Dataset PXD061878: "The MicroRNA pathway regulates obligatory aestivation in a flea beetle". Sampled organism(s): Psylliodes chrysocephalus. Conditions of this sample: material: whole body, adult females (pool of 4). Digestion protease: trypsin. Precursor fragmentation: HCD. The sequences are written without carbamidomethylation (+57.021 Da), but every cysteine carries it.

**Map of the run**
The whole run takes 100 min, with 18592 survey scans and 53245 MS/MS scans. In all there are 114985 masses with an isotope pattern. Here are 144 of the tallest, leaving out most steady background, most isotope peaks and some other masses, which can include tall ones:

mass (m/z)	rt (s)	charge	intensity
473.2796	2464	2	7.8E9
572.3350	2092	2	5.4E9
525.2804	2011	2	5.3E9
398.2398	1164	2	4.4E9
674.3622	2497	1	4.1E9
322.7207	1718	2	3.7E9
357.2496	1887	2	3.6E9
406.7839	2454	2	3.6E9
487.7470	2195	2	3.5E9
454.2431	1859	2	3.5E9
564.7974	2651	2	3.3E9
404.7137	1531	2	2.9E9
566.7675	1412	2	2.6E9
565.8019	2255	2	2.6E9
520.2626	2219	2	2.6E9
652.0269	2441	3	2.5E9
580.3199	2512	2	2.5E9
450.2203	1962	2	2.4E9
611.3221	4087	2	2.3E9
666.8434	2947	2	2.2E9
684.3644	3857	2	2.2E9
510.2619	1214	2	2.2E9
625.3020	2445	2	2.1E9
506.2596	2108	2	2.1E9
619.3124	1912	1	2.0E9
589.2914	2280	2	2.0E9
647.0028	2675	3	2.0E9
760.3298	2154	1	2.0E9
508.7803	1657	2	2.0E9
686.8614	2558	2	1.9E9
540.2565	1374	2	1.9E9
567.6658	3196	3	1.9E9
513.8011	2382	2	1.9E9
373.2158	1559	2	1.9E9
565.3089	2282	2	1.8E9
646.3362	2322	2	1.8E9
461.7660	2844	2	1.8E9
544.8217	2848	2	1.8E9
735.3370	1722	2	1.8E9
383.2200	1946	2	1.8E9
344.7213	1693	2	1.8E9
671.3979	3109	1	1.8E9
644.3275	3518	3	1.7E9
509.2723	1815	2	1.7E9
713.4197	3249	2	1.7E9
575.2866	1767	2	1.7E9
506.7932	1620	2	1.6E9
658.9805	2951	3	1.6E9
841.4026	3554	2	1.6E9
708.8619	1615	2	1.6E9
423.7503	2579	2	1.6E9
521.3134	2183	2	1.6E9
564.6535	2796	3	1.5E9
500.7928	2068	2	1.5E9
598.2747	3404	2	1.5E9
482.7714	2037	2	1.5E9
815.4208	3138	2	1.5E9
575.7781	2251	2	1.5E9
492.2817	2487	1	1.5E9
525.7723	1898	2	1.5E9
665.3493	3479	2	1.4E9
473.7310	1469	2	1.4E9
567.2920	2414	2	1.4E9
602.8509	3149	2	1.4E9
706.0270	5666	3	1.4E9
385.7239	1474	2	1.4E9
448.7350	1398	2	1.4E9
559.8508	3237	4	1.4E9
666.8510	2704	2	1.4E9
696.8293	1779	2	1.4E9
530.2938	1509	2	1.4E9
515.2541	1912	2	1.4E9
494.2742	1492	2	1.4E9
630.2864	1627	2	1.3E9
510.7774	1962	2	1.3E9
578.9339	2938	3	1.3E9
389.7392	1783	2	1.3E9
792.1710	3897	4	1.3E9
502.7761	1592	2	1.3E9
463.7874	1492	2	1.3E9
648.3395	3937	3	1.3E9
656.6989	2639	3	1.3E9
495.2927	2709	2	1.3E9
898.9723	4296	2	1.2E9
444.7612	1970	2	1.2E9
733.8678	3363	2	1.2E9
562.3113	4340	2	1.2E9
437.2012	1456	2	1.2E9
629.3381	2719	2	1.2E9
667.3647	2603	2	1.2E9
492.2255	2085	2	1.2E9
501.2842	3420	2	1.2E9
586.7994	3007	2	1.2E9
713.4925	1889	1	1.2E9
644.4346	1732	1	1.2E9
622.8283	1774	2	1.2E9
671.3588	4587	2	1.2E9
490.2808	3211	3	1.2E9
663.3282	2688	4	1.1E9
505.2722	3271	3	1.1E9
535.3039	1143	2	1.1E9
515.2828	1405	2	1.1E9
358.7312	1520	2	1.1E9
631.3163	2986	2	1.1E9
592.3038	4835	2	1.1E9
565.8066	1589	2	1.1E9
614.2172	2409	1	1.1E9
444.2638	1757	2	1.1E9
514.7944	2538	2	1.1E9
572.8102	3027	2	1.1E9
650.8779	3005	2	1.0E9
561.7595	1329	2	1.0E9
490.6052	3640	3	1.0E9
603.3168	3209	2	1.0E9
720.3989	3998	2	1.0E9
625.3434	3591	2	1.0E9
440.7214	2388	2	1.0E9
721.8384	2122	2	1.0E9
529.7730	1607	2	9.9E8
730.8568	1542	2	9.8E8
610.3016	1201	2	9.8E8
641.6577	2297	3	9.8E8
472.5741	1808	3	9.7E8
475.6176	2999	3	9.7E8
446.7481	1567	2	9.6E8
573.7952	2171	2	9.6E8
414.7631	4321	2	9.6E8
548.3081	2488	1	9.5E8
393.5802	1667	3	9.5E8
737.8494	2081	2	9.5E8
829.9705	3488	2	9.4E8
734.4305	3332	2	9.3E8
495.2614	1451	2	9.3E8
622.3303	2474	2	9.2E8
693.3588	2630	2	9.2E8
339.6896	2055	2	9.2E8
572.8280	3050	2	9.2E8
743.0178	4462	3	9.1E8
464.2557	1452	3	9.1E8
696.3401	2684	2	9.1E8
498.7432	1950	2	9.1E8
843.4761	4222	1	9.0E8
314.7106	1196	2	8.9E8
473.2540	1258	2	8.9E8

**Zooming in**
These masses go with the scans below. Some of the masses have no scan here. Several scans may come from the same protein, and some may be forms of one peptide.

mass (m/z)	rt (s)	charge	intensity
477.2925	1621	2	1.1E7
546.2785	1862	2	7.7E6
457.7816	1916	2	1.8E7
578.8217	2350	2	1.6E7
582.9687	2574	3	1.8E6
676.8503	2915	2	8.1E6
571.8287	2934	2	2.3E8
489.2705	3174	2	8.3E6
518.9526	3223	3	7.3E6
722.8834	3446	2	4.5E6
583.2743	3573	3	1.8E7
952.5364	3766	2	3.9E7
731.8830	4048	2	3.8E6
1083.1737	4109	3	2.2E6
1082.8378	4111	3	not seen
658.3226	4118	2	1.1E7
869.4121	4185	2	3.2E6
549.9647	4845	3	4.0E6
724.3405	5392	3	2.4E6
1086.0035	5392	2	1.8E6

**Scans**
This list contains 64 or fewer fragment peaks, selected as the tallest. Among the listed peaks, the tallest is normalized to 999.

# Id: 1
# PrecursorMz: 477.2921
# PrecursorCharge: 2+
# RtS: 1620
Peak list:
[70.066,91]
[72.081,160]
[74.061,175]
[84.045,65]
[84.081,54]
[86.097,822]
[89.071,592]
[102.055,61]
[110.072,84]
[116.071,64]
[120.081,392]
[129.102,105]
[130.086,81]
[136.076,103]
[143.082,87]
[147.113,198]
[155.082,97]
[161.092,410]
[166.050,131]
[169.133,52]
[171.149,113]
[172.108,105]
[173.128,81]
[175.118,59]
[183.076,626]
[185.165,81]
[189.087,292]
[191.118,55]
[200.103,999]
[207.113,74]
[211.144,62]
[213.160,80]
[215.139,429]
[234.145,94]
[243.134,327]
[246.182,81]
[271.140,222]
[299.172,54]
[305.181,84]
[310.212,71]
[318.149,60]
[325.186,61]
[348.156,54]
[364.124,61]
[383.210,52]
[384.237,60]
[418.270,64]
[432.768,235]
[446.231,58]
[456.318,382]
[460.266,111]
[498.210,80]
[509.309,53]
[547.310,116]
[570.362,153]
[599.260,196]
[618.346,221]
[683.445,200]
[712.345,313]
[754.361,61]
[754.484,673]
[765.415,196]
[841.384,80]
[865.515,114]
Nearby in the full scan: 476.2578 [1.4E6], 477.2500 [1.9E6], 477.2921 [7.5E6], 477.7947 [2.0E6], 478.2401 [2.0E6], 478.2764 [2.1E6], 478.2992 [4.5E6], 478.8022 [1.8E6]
Assignment: AQALNPLVK - 0.99
Source protein: THIF-type NAD/FAD binding fold domain-containing protein (PSYICH_LOCUS3155, A0A9P0GA14)
Matched peaks:
ion	m/z
imm P	70.066
imm V	72.081
imm Q-NH3	84.045
imm K-NH3	84.081
imm L/I	86.097
y1-H2O	129.102
y1-NH3	130.086
y1	147.113
a2	172.108
b2-NH3	183.076
internal-LV-CO	185.165
b2	200.103
internal-PL	211.144
internal-LV	213.160
y2	246.182
b3	271.140
internal-ALN	299.172
internal-PLV	310.212
internal-LNP	325.186
y4	456.318
y5	570.362
y6	683.445
y7	754.484
y8-NH3	865.515
Further peaks fit a co-eluting peptide: TSFAELASK (2+, m/z 477.25): b2 189.087, y2 234.145, y3 305.181, y5 547.310, y6 618.346, y7 765.415

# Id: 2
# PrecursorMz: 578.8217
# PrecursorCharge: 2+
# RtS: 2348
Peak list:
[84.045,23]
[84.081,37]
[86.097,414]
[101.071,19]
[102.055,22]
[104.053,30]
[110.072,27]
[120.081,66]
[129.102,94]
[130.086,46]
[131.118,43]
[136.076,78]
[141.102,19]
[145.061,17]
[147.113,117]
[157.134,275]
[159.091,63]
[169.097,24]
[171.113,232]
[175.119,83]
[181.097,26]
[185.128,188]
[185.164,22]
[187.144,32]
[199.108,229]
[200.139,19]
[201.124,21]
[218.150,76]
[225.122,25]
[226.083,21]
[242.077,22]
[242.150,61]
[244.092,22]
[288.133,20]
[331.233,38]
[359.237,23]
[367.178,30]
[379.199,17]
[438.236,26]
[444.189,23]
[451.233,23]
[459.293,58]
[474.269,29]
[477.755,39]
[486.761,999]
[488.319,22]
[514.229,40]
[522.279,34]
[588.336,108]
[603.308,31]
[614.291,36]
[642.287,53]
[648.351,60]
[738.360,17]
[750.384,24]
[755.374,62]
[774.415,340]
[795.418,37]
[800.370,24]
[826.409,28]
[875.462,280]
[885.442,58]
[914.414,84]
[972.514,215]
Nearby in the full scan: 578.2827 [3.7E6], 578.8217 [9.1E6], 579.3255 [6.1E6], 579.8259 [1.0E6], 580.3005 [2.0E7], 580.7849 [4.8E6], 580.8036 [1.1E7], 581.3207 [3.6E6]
Assignment: LAPTWEQLAK - 0.99
Source protein: Thioredoxin domain-containing protein (PSYICH_LOCUS3055, A0A9P0CJM9)
Matched peaks:
ion	m/z
imm E-H2O	84.045
imm K-NH3	84.081
imm L/I	86.097
imm Q	101.071
imm E	102.055
y1-H2O	129.102
y1-NH3	130.086
internal-AP-CO	141.102
y1	147.113
a2	157.134
imm W	159.091
internal-AP	169.097
internal-PT-CO	171.113
internal-PT-H2O	181.097
b2	185.128
internal-PT	199.108
y2-H2O	200.139
y2-NH3	201.124
y2	218.150
internal-TW	288.133
y3	331.233
y6-NH3^2+	379.199
y7^2+	438.236
internal-WEQ	444.189
y4	459.293
y8-H2O^2+	477.755
y8^2+	486.761
internal-PTWE	514.229
y9^2+	522.279
y5	588.336
internal-PTWEQ	642.287
internal-PTWEQL	755.374
y6	774.415
b7	826.409
y7	875.462
y8	972.514
Further peaks fit a co-eluting peptide: LQNWYFER (2+, m/z 578.28): y1 175.119, b2 242.150, y3 451.233, y4 614.291, y5 800.370, y6 914.414

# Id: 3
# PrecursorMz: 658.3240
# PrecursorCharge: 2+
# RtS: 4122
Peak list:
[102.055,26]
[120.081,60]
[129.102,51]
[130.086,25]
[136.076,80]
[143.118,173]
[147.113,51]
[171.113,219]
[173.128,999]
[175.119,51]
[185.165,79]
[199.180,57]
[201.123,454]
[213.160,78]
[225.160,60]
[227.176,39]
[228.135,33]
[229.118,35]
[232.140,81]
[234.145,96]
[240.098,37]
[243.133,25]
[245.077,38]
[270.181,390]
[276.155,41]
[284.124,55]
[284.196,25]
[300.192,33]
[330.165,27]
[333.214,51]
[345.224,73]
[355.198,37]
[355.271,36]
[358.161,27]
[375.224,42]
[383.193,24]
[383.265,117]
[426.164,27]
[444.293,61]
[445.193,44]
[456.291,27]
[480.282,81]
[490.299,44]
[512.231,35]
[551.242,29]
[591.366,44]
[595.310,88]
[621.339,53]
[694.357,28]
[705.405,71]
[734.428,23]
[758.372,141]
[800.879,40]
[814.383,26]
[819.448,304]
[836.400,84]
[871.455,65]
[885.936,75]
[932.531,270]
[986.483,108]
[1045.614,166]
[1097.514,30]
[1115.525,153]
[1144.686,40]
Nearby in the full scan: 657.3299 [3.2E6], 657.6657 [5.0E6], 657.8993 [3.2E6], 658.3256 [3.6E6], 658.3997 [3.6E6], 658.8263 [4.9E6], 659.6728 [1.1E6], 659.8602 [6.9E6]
Assignment: SLEDLYDFVSK - 0.99
Source protein: Thioredoxin domain-containing protein (PSYICH_LOCUS3055, A0A9P0CJM9)
Matched peaks:
ion	m/z
imm E	102.055
imm F	120.081
y1-H2O	129.102
y1-NH3	130.086
imm Y	136.076
y1	147.113
a2	173.128
b2	201.123
internal-DL	229.118
y2	234.145
internal-LE	243.133
internal-ED	245.077
b3	330.165
y3	333.214
internal-LED	358.161
internal-YDF	426.164
b4	445.193
y4	480.282
y5	595.310
y6	758.372
y7	871.455
y8	986.483
y9-H2O	1097.514
y9	1115.525

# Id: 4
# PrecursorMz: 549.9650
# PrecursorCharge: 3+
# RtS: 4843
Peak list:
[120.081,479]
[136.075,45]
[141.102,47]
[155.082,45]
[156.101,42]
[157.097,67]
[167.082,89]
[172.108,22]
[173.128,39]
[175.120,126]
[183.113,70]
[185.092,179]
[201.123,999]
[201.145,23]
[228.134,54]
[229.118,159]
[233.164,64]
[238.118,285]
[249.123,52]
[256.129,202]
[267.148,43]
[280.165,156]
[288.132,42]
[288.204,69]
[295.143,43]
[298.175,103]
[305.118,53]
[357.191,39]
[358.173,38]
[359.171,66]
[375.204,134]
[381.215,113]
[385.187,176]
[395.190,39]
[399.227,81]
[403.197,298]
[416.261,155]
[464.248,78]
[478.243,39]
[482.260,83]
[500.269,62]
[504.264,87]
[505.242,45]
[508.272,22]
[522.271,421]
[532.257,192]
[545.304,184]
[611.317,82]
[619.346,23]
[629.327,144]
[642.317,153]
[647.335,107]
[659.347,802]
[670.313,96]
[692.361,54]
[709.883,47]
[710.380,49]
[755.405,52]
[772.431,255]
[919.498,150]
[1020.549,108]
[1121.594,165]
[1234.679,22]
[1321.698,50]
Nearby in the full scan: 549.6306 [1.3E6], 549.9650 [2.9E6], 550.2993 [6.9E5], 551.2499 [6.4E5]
Assignment: DLPSITTFINEQLR via the M+1 peak - 0.99
Source protein: Thioredoxin domain-containing protein (PSYICH_LOCUS3055, A0A9P0CJM9)
Matched peaks:
ion	m/z
imm F	120.081
internal-PS-CO	157.097
internal-PS-H2O	167.082
y1	175.120
internal-PS	185.092
a2	201.123
internal-IN	228.134
b2	229.118
internal-TF	249.123
y2	288.204
a3	298.175
internal-FIN	375.204
b4-H2O	395.190
y3	416.261
internal-PSITT	500.269
b5-H2O	508.272
y4	545.304
y5-NH3	642.317
internal-PSITTF	647.335
y5	659.347
y12^2+	709.883
y12^2+ isotope	710.380
y6-NH3	755.405
y6	772.431
y7	919.498
y8	1020.549
y9	1121.594
y10	1234.679

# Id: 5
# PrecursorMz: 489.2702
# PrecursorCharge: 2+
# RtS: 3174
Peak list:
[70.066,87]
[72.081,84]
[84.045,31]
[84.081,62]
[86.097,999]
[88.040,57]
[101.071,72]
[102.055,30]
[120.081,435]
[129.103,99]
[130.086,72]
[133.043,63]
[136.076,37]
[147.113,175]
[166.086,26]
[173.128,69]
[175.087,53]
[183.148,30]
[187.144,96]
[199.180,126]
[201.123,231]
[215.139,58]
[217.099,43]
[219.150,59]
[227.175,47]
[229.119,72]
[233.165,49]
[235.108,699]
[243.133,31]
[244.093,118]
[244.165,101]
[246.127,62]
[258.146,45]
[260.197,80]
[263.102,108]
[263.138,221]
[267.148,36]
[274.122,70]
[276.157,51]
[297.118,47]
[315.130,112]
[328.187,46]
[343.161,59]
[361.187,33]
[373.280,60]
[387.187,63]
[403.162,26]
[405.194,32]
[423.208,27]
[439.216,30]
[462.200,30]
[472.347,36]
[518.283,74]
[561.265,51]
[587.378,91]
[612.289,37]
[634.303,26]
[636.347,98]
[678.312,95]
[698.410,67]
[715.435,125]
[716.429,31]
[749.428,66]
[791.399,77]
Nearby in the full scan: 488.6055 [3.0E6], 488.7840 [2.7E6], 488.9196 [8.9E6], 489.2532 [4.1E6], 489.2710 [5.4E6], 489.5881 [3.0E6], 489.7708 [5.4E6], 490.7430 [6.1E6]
Assignment: DFQDVLLK - 0.99
Source protein: POTRA domain-containing protein (PSYICH_LOCUS14960, A0A9P0DDY3)
Matched peaks:
ion	m/z
imm V	72.081
imm Q-NH3	84.045
imm K-NH3	84.081
imm L/I	86.097
a1	88.040
imm Q	101.071
imm F	120.081
y1-H2O	129.103
y1-NH3	130.086
y1	147.113
internal-LL-CO	199.180
internal-LL	227.175
a2	235.108
internal-QD	244.093
y2	260.197
b2	263.102
internal-DVL	328.187
internal-QDV	343.161
y3	373.280
y4	472.347
y5	587.378
y6-NH3	698.410
y6	715.435
Further peaks fit a co-eluting peptide: FVNEAILCLEEK (3+, m/z 488.92): y2 276.157, b3 361.187, y4 518.283, b5 561.265, y5 678.312, y6 791.399

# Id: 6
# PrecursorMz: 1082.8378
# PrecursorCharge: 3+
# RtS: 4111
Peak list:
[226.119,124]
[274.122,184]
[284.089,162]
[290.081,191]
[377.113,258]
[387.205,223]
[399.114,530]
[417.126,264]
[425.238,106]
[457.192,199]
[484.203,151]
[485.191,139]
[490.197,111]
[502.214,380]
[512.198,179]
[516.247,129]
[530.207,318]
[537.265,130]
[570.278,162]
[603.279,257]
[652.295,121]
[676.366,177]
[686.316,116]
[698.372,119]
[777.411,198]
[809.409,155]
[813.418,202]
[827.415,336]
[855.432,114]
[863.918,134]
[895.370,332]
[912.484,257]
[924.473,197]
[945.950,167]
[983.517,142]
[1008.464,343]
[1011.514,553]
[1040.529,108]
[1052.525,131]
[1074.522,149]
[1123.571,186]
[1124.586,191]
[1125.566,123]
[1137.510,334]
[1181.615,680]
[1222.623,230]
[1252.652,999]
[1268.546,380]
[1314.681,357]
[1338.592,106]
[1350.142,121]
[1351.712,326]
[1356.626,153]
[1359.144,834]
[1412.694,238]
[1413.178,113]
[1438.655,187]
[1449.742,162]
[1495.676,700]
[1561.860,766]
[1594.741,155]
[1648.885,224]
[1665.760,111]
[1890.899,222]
Assignment: EGDDLPTEELKEPQAVGGLMELNEDNFEK - 0.99
Source protein: Thioredoxin domain-containing protein (PSYICH_LOCUS3055, A0A9P0CJM9)
Matched peaks:
ion	m/z
b3-H2O	284.089
b4-H2O	399.114
b4	417.126
internal-PTEE	457.192
a5	502.214
b5-H2O	512.198
b5	530.207
y4	537.265
internal-PTEEL	570.278
y5	652.295
internal-PTEELK	698.372
y7	895.370
y17^2+	945.950
y8	1008.464
y19^2+	1074.522
y9	1137.510
y10	1268.546
b12-H2O	1338.592
y24-H2O^2+	1350.142
b12	1356.626
y24^2+	1359.144
y12	1438.655
y13	1495.676
y14	1594.741
y15	1665.760
y17	1890.899

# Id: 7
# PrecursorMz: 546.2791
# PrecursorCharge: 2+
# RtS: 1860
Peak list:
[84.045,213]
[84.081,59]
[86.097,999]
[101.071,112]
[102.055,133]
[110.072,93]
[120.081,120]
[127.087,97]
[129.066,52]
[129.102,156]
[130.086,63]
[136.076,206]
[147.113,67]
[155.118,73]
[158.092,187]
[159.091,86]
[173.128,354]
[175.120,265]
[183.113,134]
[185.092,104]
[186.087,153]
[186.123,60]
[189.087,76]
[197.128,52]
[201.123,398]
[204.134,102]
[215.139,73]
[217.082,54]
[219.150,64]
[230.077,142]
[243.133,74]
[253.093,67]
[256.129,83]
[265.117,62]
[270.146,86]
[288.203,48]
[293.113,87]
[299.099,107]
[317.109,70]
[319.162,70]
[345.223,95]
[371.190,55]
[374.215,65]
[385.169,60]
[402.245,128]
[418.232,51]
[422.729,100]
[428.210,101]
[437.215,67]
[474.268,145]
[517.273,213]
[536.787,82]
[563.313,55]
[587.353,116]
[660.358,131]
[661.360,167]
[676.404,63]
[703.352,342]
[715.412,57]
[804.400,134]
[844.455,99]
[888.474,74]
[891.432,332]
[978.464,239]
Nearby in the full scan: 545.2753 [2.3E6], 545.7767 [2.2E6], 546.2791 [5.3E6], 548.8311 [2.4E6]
Assignment: LSSTWDNLR - 0.99
Source protein: Thioredoxin domain-containing protein (PSYICH_LOCUS3055, A0A9P0CJM9)
Matched peaks:
ion	m/z
imm L/I	86.097
y1-NH3	158.092
imm W	159.091
a2	173.128
y1	175.120
b2-H2O	183.113
internal-ST	189.087
b2	201.123
b3-H2O	270.146
y2	288.203
b4-H2O	371.190
y3	402.245
y7-H2O^2+	437.215
y4	517.273
y5	703.352
y6	804.400
y7	891.432
y8	978.464
Further peaks fit a co-eluting peptide: DNSIIEVDGK (2+, m/z 545.28): y1 147.113, y2 204.134, b2 230.077, b3 317.109, y3 319.162, y4 418.232, y6 660.358

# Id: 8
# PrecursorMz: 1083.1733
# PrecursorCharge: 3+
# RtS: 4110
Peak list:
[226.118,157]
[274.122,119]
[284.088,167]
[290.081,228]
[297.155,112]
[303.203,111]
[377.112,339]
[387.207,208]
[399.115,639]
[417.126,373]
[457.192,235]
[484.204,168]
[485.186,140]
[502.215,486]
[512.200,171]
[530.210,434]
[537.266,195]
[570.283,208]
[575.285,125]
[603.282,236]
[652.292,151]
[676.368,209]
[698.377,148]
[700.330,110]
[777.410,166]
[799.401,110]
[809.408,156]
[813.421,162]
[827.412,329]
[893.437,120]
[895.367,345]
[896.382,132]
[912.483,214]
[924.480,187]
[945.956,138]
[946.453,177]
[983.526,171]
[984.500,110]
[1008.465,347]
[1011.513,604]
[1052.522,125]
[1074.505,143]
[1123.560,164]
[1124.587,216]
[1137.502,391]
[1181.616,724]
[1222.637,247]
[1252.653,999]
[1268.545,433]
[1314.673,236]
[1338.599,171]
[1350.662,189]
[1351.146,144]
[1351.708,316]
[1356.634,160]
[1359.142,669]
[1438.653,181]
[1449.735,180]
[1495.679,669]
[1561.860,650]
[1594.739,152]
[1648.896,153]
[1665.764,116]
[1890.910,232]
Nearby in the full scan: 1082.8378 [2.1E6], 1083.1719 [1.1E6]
Assignment: EGDDLPTEELKEPQAVGGLMELNEDNFEK via the M+1 peak - 0.99
Source protein: Thioredoxin domain-containing protein (PSYICH_LOCUS3055, A0A9P0CJM9)
Matched peaks:
ion	m/z
b3-H2O	284.088
internal-PQA	297.155
b4-H2O	399.115
b4	417.126
internal-PTEE	457.192
a5	502.215
b5-H2O	512.200
b5	530.210
y4	537.266
y5	652.292
y7	895.367
y17^2+	945.956
y17^2+ isotope	946.453
y8	1008.465
y19^2+	1074.505
y9	1137.502
y10	1268.545
b12-H2O	1338.599
b12	1356.634
y24^2+	1359.142
y12	1438.653
y13	1495.679
y14	1594.739
y15	1665.764
y17	1890.910

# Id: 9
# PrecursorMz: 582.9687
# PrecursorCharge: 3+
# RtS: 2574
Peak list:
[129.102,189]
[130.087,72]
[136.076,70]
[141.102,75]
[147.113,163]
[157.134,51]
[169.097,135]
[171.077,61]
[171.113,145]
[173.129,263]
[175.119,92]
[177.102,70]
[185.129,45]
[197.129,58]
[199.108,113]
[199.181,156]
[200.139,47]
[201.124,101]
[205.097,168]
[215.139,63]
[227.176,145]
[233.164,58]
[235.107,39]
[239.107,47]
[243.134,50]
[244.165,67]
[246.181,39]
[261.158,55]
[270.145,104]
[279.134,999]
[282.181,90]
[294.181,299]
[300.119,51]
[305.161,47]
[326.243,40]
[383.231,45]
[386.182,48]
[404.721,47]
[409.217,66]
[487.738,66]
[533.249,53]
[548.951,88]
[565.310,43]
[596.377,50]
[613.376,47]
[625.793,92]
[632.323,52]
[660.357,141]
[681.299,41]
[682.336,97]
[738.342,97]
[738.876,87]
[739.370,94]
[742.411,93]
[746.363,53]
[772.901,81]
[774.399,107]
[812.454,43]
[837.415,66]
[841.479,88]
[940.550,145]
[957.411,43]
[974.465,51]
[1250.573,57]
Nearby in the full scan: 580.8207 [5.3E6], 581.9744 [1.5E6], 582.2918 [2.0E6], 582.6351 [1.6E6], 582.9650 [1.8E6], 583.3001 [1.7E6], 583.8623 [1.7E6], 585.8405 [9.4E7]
Assignment: THFFVNAGNVGDIEVK - 0.85
Source protein: POTRA domain-containing protein (PSYICH_LOCUS14960, A0A9P0DDY3)
Matched peaks:
ion	m/z
y1-H2O	129.102
y1-NH3	130.087
y1	147.113
y2	246.181
b3	386.182
b4	533.249
b5	632.323
y6	660.357
b6	746.363

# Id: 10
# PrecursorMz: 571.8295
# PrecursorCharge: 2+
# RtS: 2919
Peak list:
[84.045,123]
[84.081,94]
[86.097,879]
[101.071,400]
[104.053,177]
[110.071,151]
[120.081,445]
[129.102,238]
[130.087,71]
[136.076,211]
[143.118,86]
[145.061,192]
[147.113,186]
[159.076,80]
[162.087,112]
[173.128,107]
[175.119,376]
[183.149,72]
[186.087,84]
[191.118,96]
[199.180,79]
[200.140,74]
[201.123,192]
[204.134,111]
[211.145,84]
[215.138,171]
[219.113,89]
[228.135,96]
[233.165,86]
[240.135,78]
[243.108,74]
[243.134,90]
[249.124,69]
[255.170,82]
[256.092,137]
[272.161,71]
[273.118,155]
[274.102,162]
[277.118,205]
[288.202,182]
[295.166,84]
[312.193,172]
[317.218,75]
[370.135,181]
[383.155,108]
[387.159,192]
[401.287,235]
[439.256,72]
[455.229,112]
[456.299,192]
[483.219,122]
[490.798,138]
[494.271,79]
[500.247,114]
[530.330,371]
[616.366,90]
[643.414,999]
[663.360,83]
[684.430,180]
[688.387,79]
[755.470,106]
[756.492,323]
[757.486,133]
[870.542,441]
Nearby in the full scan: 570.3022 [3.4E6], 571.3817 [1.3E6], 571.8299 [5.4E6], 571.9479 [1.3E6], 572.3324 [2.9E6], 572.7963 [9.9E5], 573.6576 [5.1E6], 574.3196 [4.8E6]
Assignment: SGQNILEIIR - 0.99
Source protein: POTRA domain-containing protein (PSYICH_LOCUS14960, A0A9P0DDY3)
Matched peaks:
ion	m/z
imm E-H2O	84.045
imm L/I	86.097
imm Q	101.071
b2	145.061
y1	175.119
internal-GQ	186.087
internal-NI-CO	200.140
internal-LE-CO	215.138
internal-NI	228.135
internal-QN	243.108
internal-LE	243.134
b3-NH3	256.092
b3	273.118
y2	288.202
b4-NH3	370.135
b4	387.159
y3	401.287
b5-NH3	483.219
y8-H2O^2+	490.798
b5	500.247
y4	530.330
y5	643.414
y6	756.492
y7	870.542

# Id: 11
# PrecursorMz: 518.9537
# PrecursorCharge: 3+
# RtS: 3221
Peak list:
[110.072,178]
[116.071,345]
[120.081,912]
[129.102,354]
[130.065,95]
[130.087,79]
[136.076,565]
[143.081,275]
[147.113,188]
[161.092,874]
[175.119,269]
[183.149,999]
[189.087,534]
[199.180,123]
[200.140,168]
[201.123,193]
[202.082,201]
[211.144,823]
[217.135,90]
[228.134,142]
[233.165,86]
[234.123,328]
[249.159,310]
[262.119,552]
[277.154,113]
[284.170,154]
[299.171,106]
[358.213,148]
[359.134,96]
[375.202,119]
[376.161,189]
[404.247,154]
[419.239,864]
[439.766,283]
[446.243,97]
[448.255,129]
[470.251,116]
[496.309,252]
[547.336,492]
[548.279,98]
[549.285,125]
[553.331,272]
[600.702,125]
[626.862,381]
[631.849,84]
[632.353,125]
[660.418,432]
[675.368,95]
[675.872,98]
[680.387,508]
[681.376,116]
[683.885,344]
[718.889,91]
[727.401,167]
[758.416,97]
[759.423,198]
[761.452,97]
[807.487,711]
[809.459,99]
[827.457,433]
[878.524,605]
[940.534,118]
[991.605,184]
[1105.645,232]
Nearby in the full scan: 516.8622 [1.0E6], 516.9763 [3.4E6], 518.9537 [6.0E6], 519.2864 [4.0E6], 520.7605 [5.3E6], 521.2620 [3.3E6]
Assignment: TSNFNLAFIKPFR - 0.99
Source protein: POTRA domain-containing protein (PSYICH_LOCUS14960, A0A9P0DDY3)
Matched peaks:
ion	m/z
imm F	120.081
a2	161.092
y1	175.119
b2	189.087
internal-NL-CO	200.140
internal-SN	202.082
internal-NL	228.134
internal-NF-CO	234.123
internal-NF	262.119
internal-NLA	299.171
internal-FNL	375.202
internal-NFN	376.161
y6^2+	404.247
y3	419.239
y7^2+	439.766
internal-FNLA	446.243
y8^2+	496.309
y4	547.336
y9^2+	553.331
y10^2+	626.862
y5	660.418
y11-NH3^2+	675.368
y11-NH3^2+ isotope	675.872
y11^2+	683.885
y12-NH3^2+	718.889
y12^2+	727.401
y6	807.487
y7	878.524
y8	991.605
y9	1105.645

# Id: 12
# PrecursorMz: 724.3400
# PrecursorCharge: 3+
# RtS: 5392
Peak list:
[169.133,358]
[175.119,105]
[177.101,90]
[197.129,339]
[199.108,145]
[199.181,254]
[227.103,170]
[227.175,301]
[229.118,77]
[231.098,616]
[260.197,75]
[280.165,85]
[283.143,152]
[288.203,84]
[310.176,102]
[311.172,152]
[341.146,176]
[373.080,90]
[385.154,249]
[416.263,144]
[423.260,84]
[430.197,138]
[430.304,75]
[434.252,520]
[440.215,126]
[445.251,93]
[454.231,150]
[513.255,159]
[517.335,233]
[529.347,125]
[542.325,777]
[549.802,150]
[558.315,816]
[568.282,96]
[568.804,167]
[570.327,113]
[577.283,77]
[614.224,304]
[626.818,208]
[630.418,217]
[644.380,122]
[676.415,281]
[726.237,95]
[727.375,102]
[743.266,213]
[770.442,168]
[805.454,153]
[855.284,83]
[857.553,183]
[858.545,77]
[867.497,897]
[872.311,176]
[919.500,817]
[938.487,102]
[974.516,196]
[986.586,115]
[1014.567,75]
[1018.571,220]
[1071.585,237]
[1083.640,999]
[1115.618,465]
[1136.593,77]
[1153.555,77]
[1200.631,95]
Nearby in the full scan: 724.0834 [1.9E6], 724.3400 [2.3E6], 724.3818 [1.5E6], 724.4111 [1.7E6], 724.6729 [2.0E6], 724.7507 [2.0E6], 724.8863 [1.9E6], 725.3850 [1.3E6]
Assignment: [-17.0265]-QLCNDEEVEGFPSLFLYK - 0.99
Source protein: Thioredoxin domain-containing protein (PSYICH_LOCUS3055, A0A9P0CJM9)
Matched peaks:
ion	m/z
a2	197.129
y2	310.176
b3	385.154
y3	423.260
y7^2+	434.252
y4	570.327
b5	614.224
b6-NH3	726.237
b6	743.266
y6	770.442
b7-NH3	855.284
y7	867.497
b7	872.311
y8	1014.567
y9	1071.585
y10	1200.631
Further peaks fit a co-eluting peptide: LLVGGFGLCGIPENLISGLLK (3+, m/z 724.08): b2 227.175, y2 260.197, y4 430.304, y5 517.335, y6 630.418, b7 644.380, b10 974.516, y9 986.586, y10 1083.640

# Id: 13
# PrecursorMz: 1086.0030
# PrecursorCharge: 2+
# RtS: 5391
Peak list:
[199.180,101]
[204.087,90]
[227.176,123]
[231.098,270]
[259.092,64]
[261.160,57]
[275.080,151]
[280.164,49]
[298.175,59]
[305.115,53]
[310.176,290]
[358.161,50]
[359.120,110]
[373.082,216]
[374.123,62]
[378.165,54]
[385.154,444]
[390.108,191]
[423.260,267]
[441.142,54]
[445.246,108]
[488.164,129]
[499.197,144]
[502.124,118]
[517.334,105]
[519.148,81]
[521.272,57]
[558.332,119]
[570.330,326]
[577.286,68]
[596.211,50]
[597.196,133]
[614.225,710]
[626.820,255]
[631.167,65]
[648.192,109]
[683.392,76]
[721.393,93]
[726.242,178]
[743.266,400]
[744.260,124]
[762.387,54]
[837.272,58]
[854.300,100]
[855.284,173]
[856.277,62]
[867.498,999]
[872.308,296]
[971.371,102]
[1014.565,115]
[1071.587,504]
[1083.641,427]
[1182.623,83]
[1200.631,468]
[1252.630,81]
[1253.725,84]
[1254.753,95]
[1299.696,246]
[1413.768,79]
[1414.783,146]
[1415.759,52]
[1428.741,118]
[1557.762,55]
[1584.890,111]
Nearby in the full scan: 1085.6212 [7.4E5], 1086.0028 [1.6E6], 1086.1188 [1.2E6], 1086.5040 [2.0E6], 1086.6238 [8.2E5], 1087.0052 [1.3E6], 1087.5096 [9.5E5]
The same neutral mass as scan 12, in a different charge state and at about the same time. Recurring here: that scan's b7, y2, y3, y4, y7, y8, y9 and y10.
Assignment: [-17.0265]-QLCNDEEVEGFPSLFLYK - 0.99
Source protein: Thioredoxin domain-containing protein (PSYICH_LOCUS3055, A0A9P0CJM9)
Matched peaks:
ion	m/z
internal-EE-CO	231.098
internal-EE	259.092
internal-LF	261.160
internal-CN	275.080
internal-PSL-H2O	280.164
internal-PSL	298.175
y2	310.176
internal-EEV	358.161
internal-NDE	359.120
b3	385.154
internal-CND	390.108
y3	423.260
internal-FPSL	445.246
internal-NDEE	488.164
b4	499.197
internal-CNDE	519.148
internal-PSLFL	558.332
y4	570.330
b5-H2O	596.211
b5-NH3	597.196
b5	614.225
internal-PSLFLY	721.393
b6-NH3	726.242
b6	743.266
b7-H2O	854.300
b7-NH3	855.284
y7	867.498
b7	872.308
b8	971.371
y8	1014.565
y9	1071.587
y10-H2O	1182.623
y10	1200.631
y11	1299.696
y12	1428.741

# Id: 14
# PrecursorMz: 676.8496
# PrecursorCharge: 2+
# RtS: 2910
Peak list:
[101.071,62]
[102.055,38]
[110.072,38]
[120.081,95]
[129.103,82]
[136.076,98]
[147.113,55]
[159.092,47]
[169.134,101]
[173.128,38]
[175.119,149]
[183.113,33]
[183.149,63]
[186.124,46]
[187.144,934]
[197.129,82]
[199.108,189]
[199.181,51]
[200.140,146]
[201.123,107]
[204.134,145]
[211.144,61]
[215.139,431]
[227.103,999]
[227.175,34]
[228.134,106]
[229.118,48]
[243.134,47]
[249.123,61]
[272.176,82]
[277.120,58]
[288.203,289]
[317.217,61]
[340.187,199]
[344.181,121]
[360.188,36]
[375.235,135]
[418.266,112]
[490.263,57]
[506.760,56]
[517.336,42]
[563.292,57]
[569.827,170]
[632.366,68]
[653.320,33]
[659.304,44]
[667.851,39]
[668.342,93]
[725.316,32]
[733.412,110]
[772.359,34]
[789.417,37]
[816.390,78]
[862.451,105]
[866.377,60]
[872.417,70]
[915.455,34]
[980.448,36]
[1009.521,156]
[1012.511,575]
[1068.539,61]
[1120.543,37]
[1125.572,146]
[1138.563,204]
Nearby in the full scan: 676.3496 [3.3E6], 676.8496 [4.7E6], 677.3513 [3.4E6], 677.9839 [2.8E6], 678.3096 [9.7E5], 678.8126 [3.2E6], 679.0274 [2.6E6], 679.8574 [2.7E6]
Assignment: TLEFETDVTIGK - 0.99
Source protein: Thioredoxin domain-containing protein (PSYICH_LOCUS3055, A0A9P0CJM9)
Matched peaks:
ion	m/z
imm E	102.055
imm F	120.081
y1-H2O	129.103
y1	147.113
y2-H2O	186.124
a2	187.144
b2-H2O	197.129
y2	204.134
b2	215.139
y3	317.217
b3	344.181
y4	418.266
y5	517.336
y6	632.366
prec-H2O^2+	667.851
prec-NH3^2+	668.342
y7	733.412
y8	862.451
y9	1009.521
y10-H2O	1120.543
y10	1138.563

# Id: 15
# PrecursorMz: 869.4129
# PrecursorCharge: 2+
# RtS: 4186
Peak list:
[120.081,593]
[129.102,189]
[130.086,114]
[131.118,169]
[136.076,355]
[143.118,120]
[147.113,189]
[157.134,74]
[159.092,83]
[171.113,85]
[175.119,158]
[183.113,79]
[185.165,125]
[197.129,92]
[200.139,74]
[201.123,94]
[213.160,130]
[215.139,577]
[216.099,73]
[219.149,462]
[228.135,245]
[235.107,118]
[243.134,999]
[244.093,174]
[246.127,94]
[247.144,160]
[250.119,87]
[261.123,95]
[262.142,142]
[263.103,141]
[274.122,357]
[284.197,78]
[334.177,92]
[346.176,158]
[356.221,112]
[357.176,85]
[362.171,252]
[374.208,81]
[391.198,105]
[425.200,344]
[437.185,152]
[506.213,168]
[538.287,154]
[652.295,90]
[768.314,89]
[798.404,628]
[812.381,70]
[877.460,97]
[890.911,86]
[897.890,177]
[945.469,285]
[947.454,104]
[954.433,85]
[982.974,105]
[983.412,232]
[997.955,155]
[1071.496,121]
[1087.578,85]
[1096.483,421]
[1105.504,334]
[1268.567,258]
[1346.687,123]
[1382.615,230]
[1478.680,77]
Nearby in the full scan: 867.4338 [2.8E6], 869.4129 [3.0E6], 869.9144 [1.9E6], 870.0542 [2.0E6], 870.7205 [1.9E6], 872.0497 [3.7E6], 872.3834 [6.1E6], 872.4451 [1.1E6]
Assignment: LEINYCFPYIYDK - 0.99
Source protein: POTRA domain-containing protein (PSYICH_LOCUS14960, A0A9P0DDY3)
Matched peaks:
ion	m/z
imm F	120.081
y1-H2O	129.102
y1-NH3	130.086
imm Y	136.076
y1	147.113
internal-IN-CO	200.139
a2	215.139
internal-IN	228.135
b2	243.134
internal-PY	261.123
y2	262.142
b3	356.221
internal-EIN	357.176
internal-PYI	374.208
internal-INY	391.198
y3	425.200
y4	538.287
internal-PYIYD	652.295
y6	798.404
y7	945.469
y8	1105.504
y9	1268.567
y10	1382.615
y11-NH3	1478.680

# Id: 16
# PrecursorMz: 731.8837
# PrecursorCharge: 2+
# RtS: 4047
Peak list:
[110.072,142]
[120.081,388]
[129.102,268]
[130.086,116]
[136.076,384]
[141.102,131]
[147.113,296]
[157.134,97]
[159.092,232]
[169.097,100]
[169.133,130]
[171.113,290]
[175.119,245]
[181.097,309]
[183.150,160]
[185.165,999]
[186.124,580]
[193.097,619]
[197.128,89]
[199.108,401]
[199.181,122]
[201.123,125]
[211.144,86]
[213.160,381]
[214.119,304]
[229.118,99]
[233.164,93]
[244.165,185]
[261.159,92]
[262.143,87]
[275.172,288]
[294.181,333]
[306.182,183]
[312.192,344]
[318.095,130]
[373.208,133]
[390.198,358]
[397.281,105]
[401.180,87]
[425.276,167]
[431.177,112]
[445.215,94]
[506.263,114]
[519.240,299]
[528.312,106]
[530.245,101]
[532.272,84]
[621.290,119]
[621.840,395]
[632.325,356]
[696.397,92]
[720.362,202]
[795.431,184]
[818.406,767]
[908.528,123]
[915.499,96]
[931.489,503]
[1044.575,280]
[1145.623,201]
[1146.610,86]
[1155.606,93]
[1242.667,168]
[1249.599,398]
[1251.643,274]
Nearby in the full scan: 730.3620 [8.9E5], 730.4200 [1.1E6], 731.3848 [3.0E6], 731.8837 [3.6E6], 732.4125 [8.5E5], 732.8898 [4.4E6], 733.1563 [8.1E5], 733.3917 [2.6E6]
Assignment: GYPTLLWIEN[+0.9840]GAK - 0.99
Source protein: Thioredoxin domain-containing protein (PSYICH_LOCUS3055, A0A9P0CJM9)
Matched peaks:
ion	m/z
y1-H2O	129.102
y1-NH3	130.086
imm Y	136.076
y1	147.113
imm W	159.092
a2	193.097
y2-NH3	201.123
y3	275.172
internal-PTL-H2O	294.181
internal-PTL	312.192
y4	390.198
b4-H2O	401.180
internal-PTLL	425.276
y5	519.240
b5	532.272
y11^2+	621.840
y6	632.325
y7	818.406
y8	931.489
y9	1044.575
y10	1145.623
y11	1242.667

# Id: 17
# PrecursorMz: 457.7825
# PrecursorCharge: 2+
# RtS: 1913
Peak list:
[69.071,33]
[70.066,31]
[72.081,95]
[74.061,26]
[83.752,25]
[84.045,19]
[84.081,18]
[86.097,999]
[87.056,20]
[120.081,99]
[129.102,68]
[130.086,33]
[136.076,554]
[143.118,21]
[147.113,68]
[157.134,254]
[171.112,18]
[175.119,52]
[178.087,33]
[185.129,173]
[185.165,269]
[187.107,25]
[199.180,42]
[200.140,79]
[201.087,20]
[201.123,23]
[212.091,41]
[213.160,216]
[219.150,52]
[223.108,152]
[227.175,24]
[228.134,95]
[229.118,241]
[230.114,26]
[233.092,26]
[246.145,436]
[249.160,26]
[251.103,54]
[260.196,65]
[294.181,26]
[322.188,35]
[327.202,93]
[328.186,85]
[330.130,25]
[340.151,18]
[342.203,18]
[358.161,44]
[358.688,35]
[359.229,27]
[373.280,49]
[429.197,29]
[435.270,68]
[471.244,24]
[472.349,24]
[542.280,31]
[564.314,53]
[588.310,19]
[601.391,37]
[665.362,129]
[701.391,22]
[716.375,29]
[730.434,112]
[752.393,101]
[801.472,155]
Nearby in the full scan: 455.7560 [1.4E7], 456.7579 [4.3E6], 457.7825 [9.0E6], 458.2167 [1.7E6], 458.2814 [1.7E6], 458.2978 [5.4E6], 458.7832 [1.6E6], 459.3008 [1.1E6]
Assignment: IAEEVLLK - 0.80; LAELDLLK - 0.15
Source protein: THIF-type NAD/FAD binding fold domain-containing protein (PSYICH_LOCUS3155, A0A9P0GA14), if the peptide is right
Matched peaks under the best match:
ion	m/z
imm V	72.081
imm E-H2O	84.045
imm K-NH3	84.081
imm L/I	86.097
y1-H2O	129.102
y1-NH3	130.086
y1	147.113
a2	157.134
b2	185.129
y2	260.196
internal-AEE	330.130
internal-EEV-H2O	340.151
internal-EVL	342.203
internal-EEV	358.161
y3	373.280
internal-AEEV	429.197
internal-EEVL	471.244
y4	472.349
b5	542.280
y5	601.391
y6	730.434
y7	801.472

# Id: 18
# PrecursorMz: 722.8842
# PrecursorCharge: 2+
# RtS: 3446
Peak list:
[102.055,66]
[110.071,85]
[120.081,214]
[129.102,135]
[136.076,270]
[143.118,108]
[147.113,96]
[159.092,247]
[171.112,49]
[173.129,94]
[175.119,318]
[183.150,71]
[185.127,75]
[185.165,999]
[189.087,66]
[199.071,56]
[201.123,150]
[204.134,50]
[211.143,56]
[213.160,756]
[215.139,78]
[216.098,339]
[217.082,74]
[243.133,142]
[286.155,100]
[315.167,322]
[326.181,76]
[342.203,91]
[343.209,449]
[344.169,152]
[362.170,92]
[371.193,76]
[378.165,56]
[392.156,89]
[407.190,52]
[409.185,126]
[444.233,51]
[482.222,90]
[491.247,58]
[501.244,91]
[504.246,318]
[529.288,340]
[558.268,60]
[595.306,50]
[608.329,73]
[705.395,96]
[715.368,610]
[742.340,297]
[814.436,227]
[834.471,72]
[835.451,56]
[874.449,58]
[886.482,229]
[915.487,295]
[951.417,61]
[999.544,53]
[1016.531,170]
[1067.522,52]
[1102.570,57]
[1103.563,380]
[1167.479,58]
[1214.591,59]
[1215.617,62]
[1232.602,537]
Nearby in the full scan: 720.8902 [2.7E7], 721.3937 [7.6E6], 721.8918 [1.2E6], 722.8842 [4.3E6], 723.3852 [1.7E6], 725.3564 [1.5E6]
Assignment: VLESTTVWWPAR - 0.99
Source protein: Uncharacterized protein (PSYICH_LOCUS4027, A0A9P0CJX3)
Matched peaks:
ion	m/z
imm E	102.055
imm W	159.092
internal-TV-CO	173.129
y1	175.119
a2	185.165
internal-ST	189.087
internal-ES-H2O	199.071
internal-TV	201.123
b2	213.160
internal-LE-CO	215.139
internal-ES	217.082
internal-LE	243.133
internal-VW	286.155
y3-NH3	326.181
b3	342.203
y3	343.209
y4	529.288
y5	715.368
y6	814.436
y7	915.487
y8	1016.531
y9	1103.563
y10-H2O	1214.591
y10	1232.602

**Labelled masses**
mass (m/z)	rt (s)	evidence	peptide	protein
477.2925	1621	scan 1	AQALNPLVK	THIF-type NAD/FAD binding fold domain-containing protein (A0A9P0GA14)
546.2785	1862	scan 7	LSSTWDNLR	Thioredoxin domain-containing protein (A0A9P0CJM9)
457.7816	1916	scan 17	IAEEVLLK (uncertain)	THIF-type NAD/FAD binding fold domain-containing protein (A0A9P0GA14), if the peptide is right
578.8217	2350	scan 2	LAPTWEQLAK	Thioredoxin domain-containing protein (A0A9P0CJM9)
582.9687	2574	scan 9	THFFVNAGNVGDIEVK	POTRA domain-containing protein (A0A9P0DDY3)
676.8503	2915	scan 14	TLEFETDVTIGK	Thioredoxin domain-containing protein (A0A9P0CJM9)
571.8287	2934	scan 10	SGQNILEIIR	POTRA domain-containing protein (A0A9P0DDY3)
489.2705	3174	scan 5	DFQDVLLK	POTRA domain-containing protein (A0A9P0DDY3)
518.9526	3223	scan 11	TSNFNLAFIKPFR	POTRA domain-containing protein (A0A9P0DDY3)
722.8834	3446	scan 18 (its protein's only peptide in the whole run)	VLESTTVWWPAR	Uncharacterized protein (A0A9P0CJX3) (rests on one peptide)
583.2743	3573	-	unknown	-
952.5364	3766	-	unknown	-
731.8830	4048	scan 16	GYPTLLWIEN[+0.9840]GAK	Thioredoxin domain-containing protein (A0A9P0CJM9)
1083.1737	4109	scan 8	EGDDLPTEELKEPQAVGGLMELNEDNFEK via the M+1 peak	Thioredoxin domain-containing protein (A0A9P0CJM9)
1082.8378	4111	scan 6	EGDDLPTEELKEPQAVGGLMELNEDNFEK	Thioredoxin domain-containing protein (A0A9P0CJM9)
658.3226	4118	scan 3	SLEDLYDFVSK	Thioredoxin domain-containing protein (A0A9P0CJM9)
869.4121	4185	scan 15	LEINYCFPYIYDK	POTRA domain-containing protein (A0A9P0DDY3)
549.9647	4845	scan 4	DLPSITTFINEQLR via the M+1 peak	Thioredoxin domain-containing protein (A0A9P0CJM9)
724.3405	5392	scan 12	[-17.0265]-QLCNDEEVEGFPSLFLYK	Thioredoxin domain-containing protein (A0A9P0CJM9)
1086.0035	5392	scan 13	[-17.0265]-QLCNDEEVEGFPSLFLYK	Thioredoxin domain-containing protein (A0A9P0CJM9)

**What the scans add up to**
- Scans 2, 3, 4, 6, 7, 8, 12, 13, 14 and 16: 8 peptides of Thioredoxin domain-containing protein (PSYICH_LOCUS3055, A0A9P0CJM9). These scans cover residues 120-162, 184-205, 222-234, 307-315, 338-355 and 368-378 of its 385 residues.
- Scans 5, 9, 10, 11 and 15: 5 peptides of POTRA domain-containing protein (PSYICH_LOCUS14960, A0A9P0DDY3). These scans cover residues 72-79, 167-179, 392-417 and 438-450 of its 467 residues.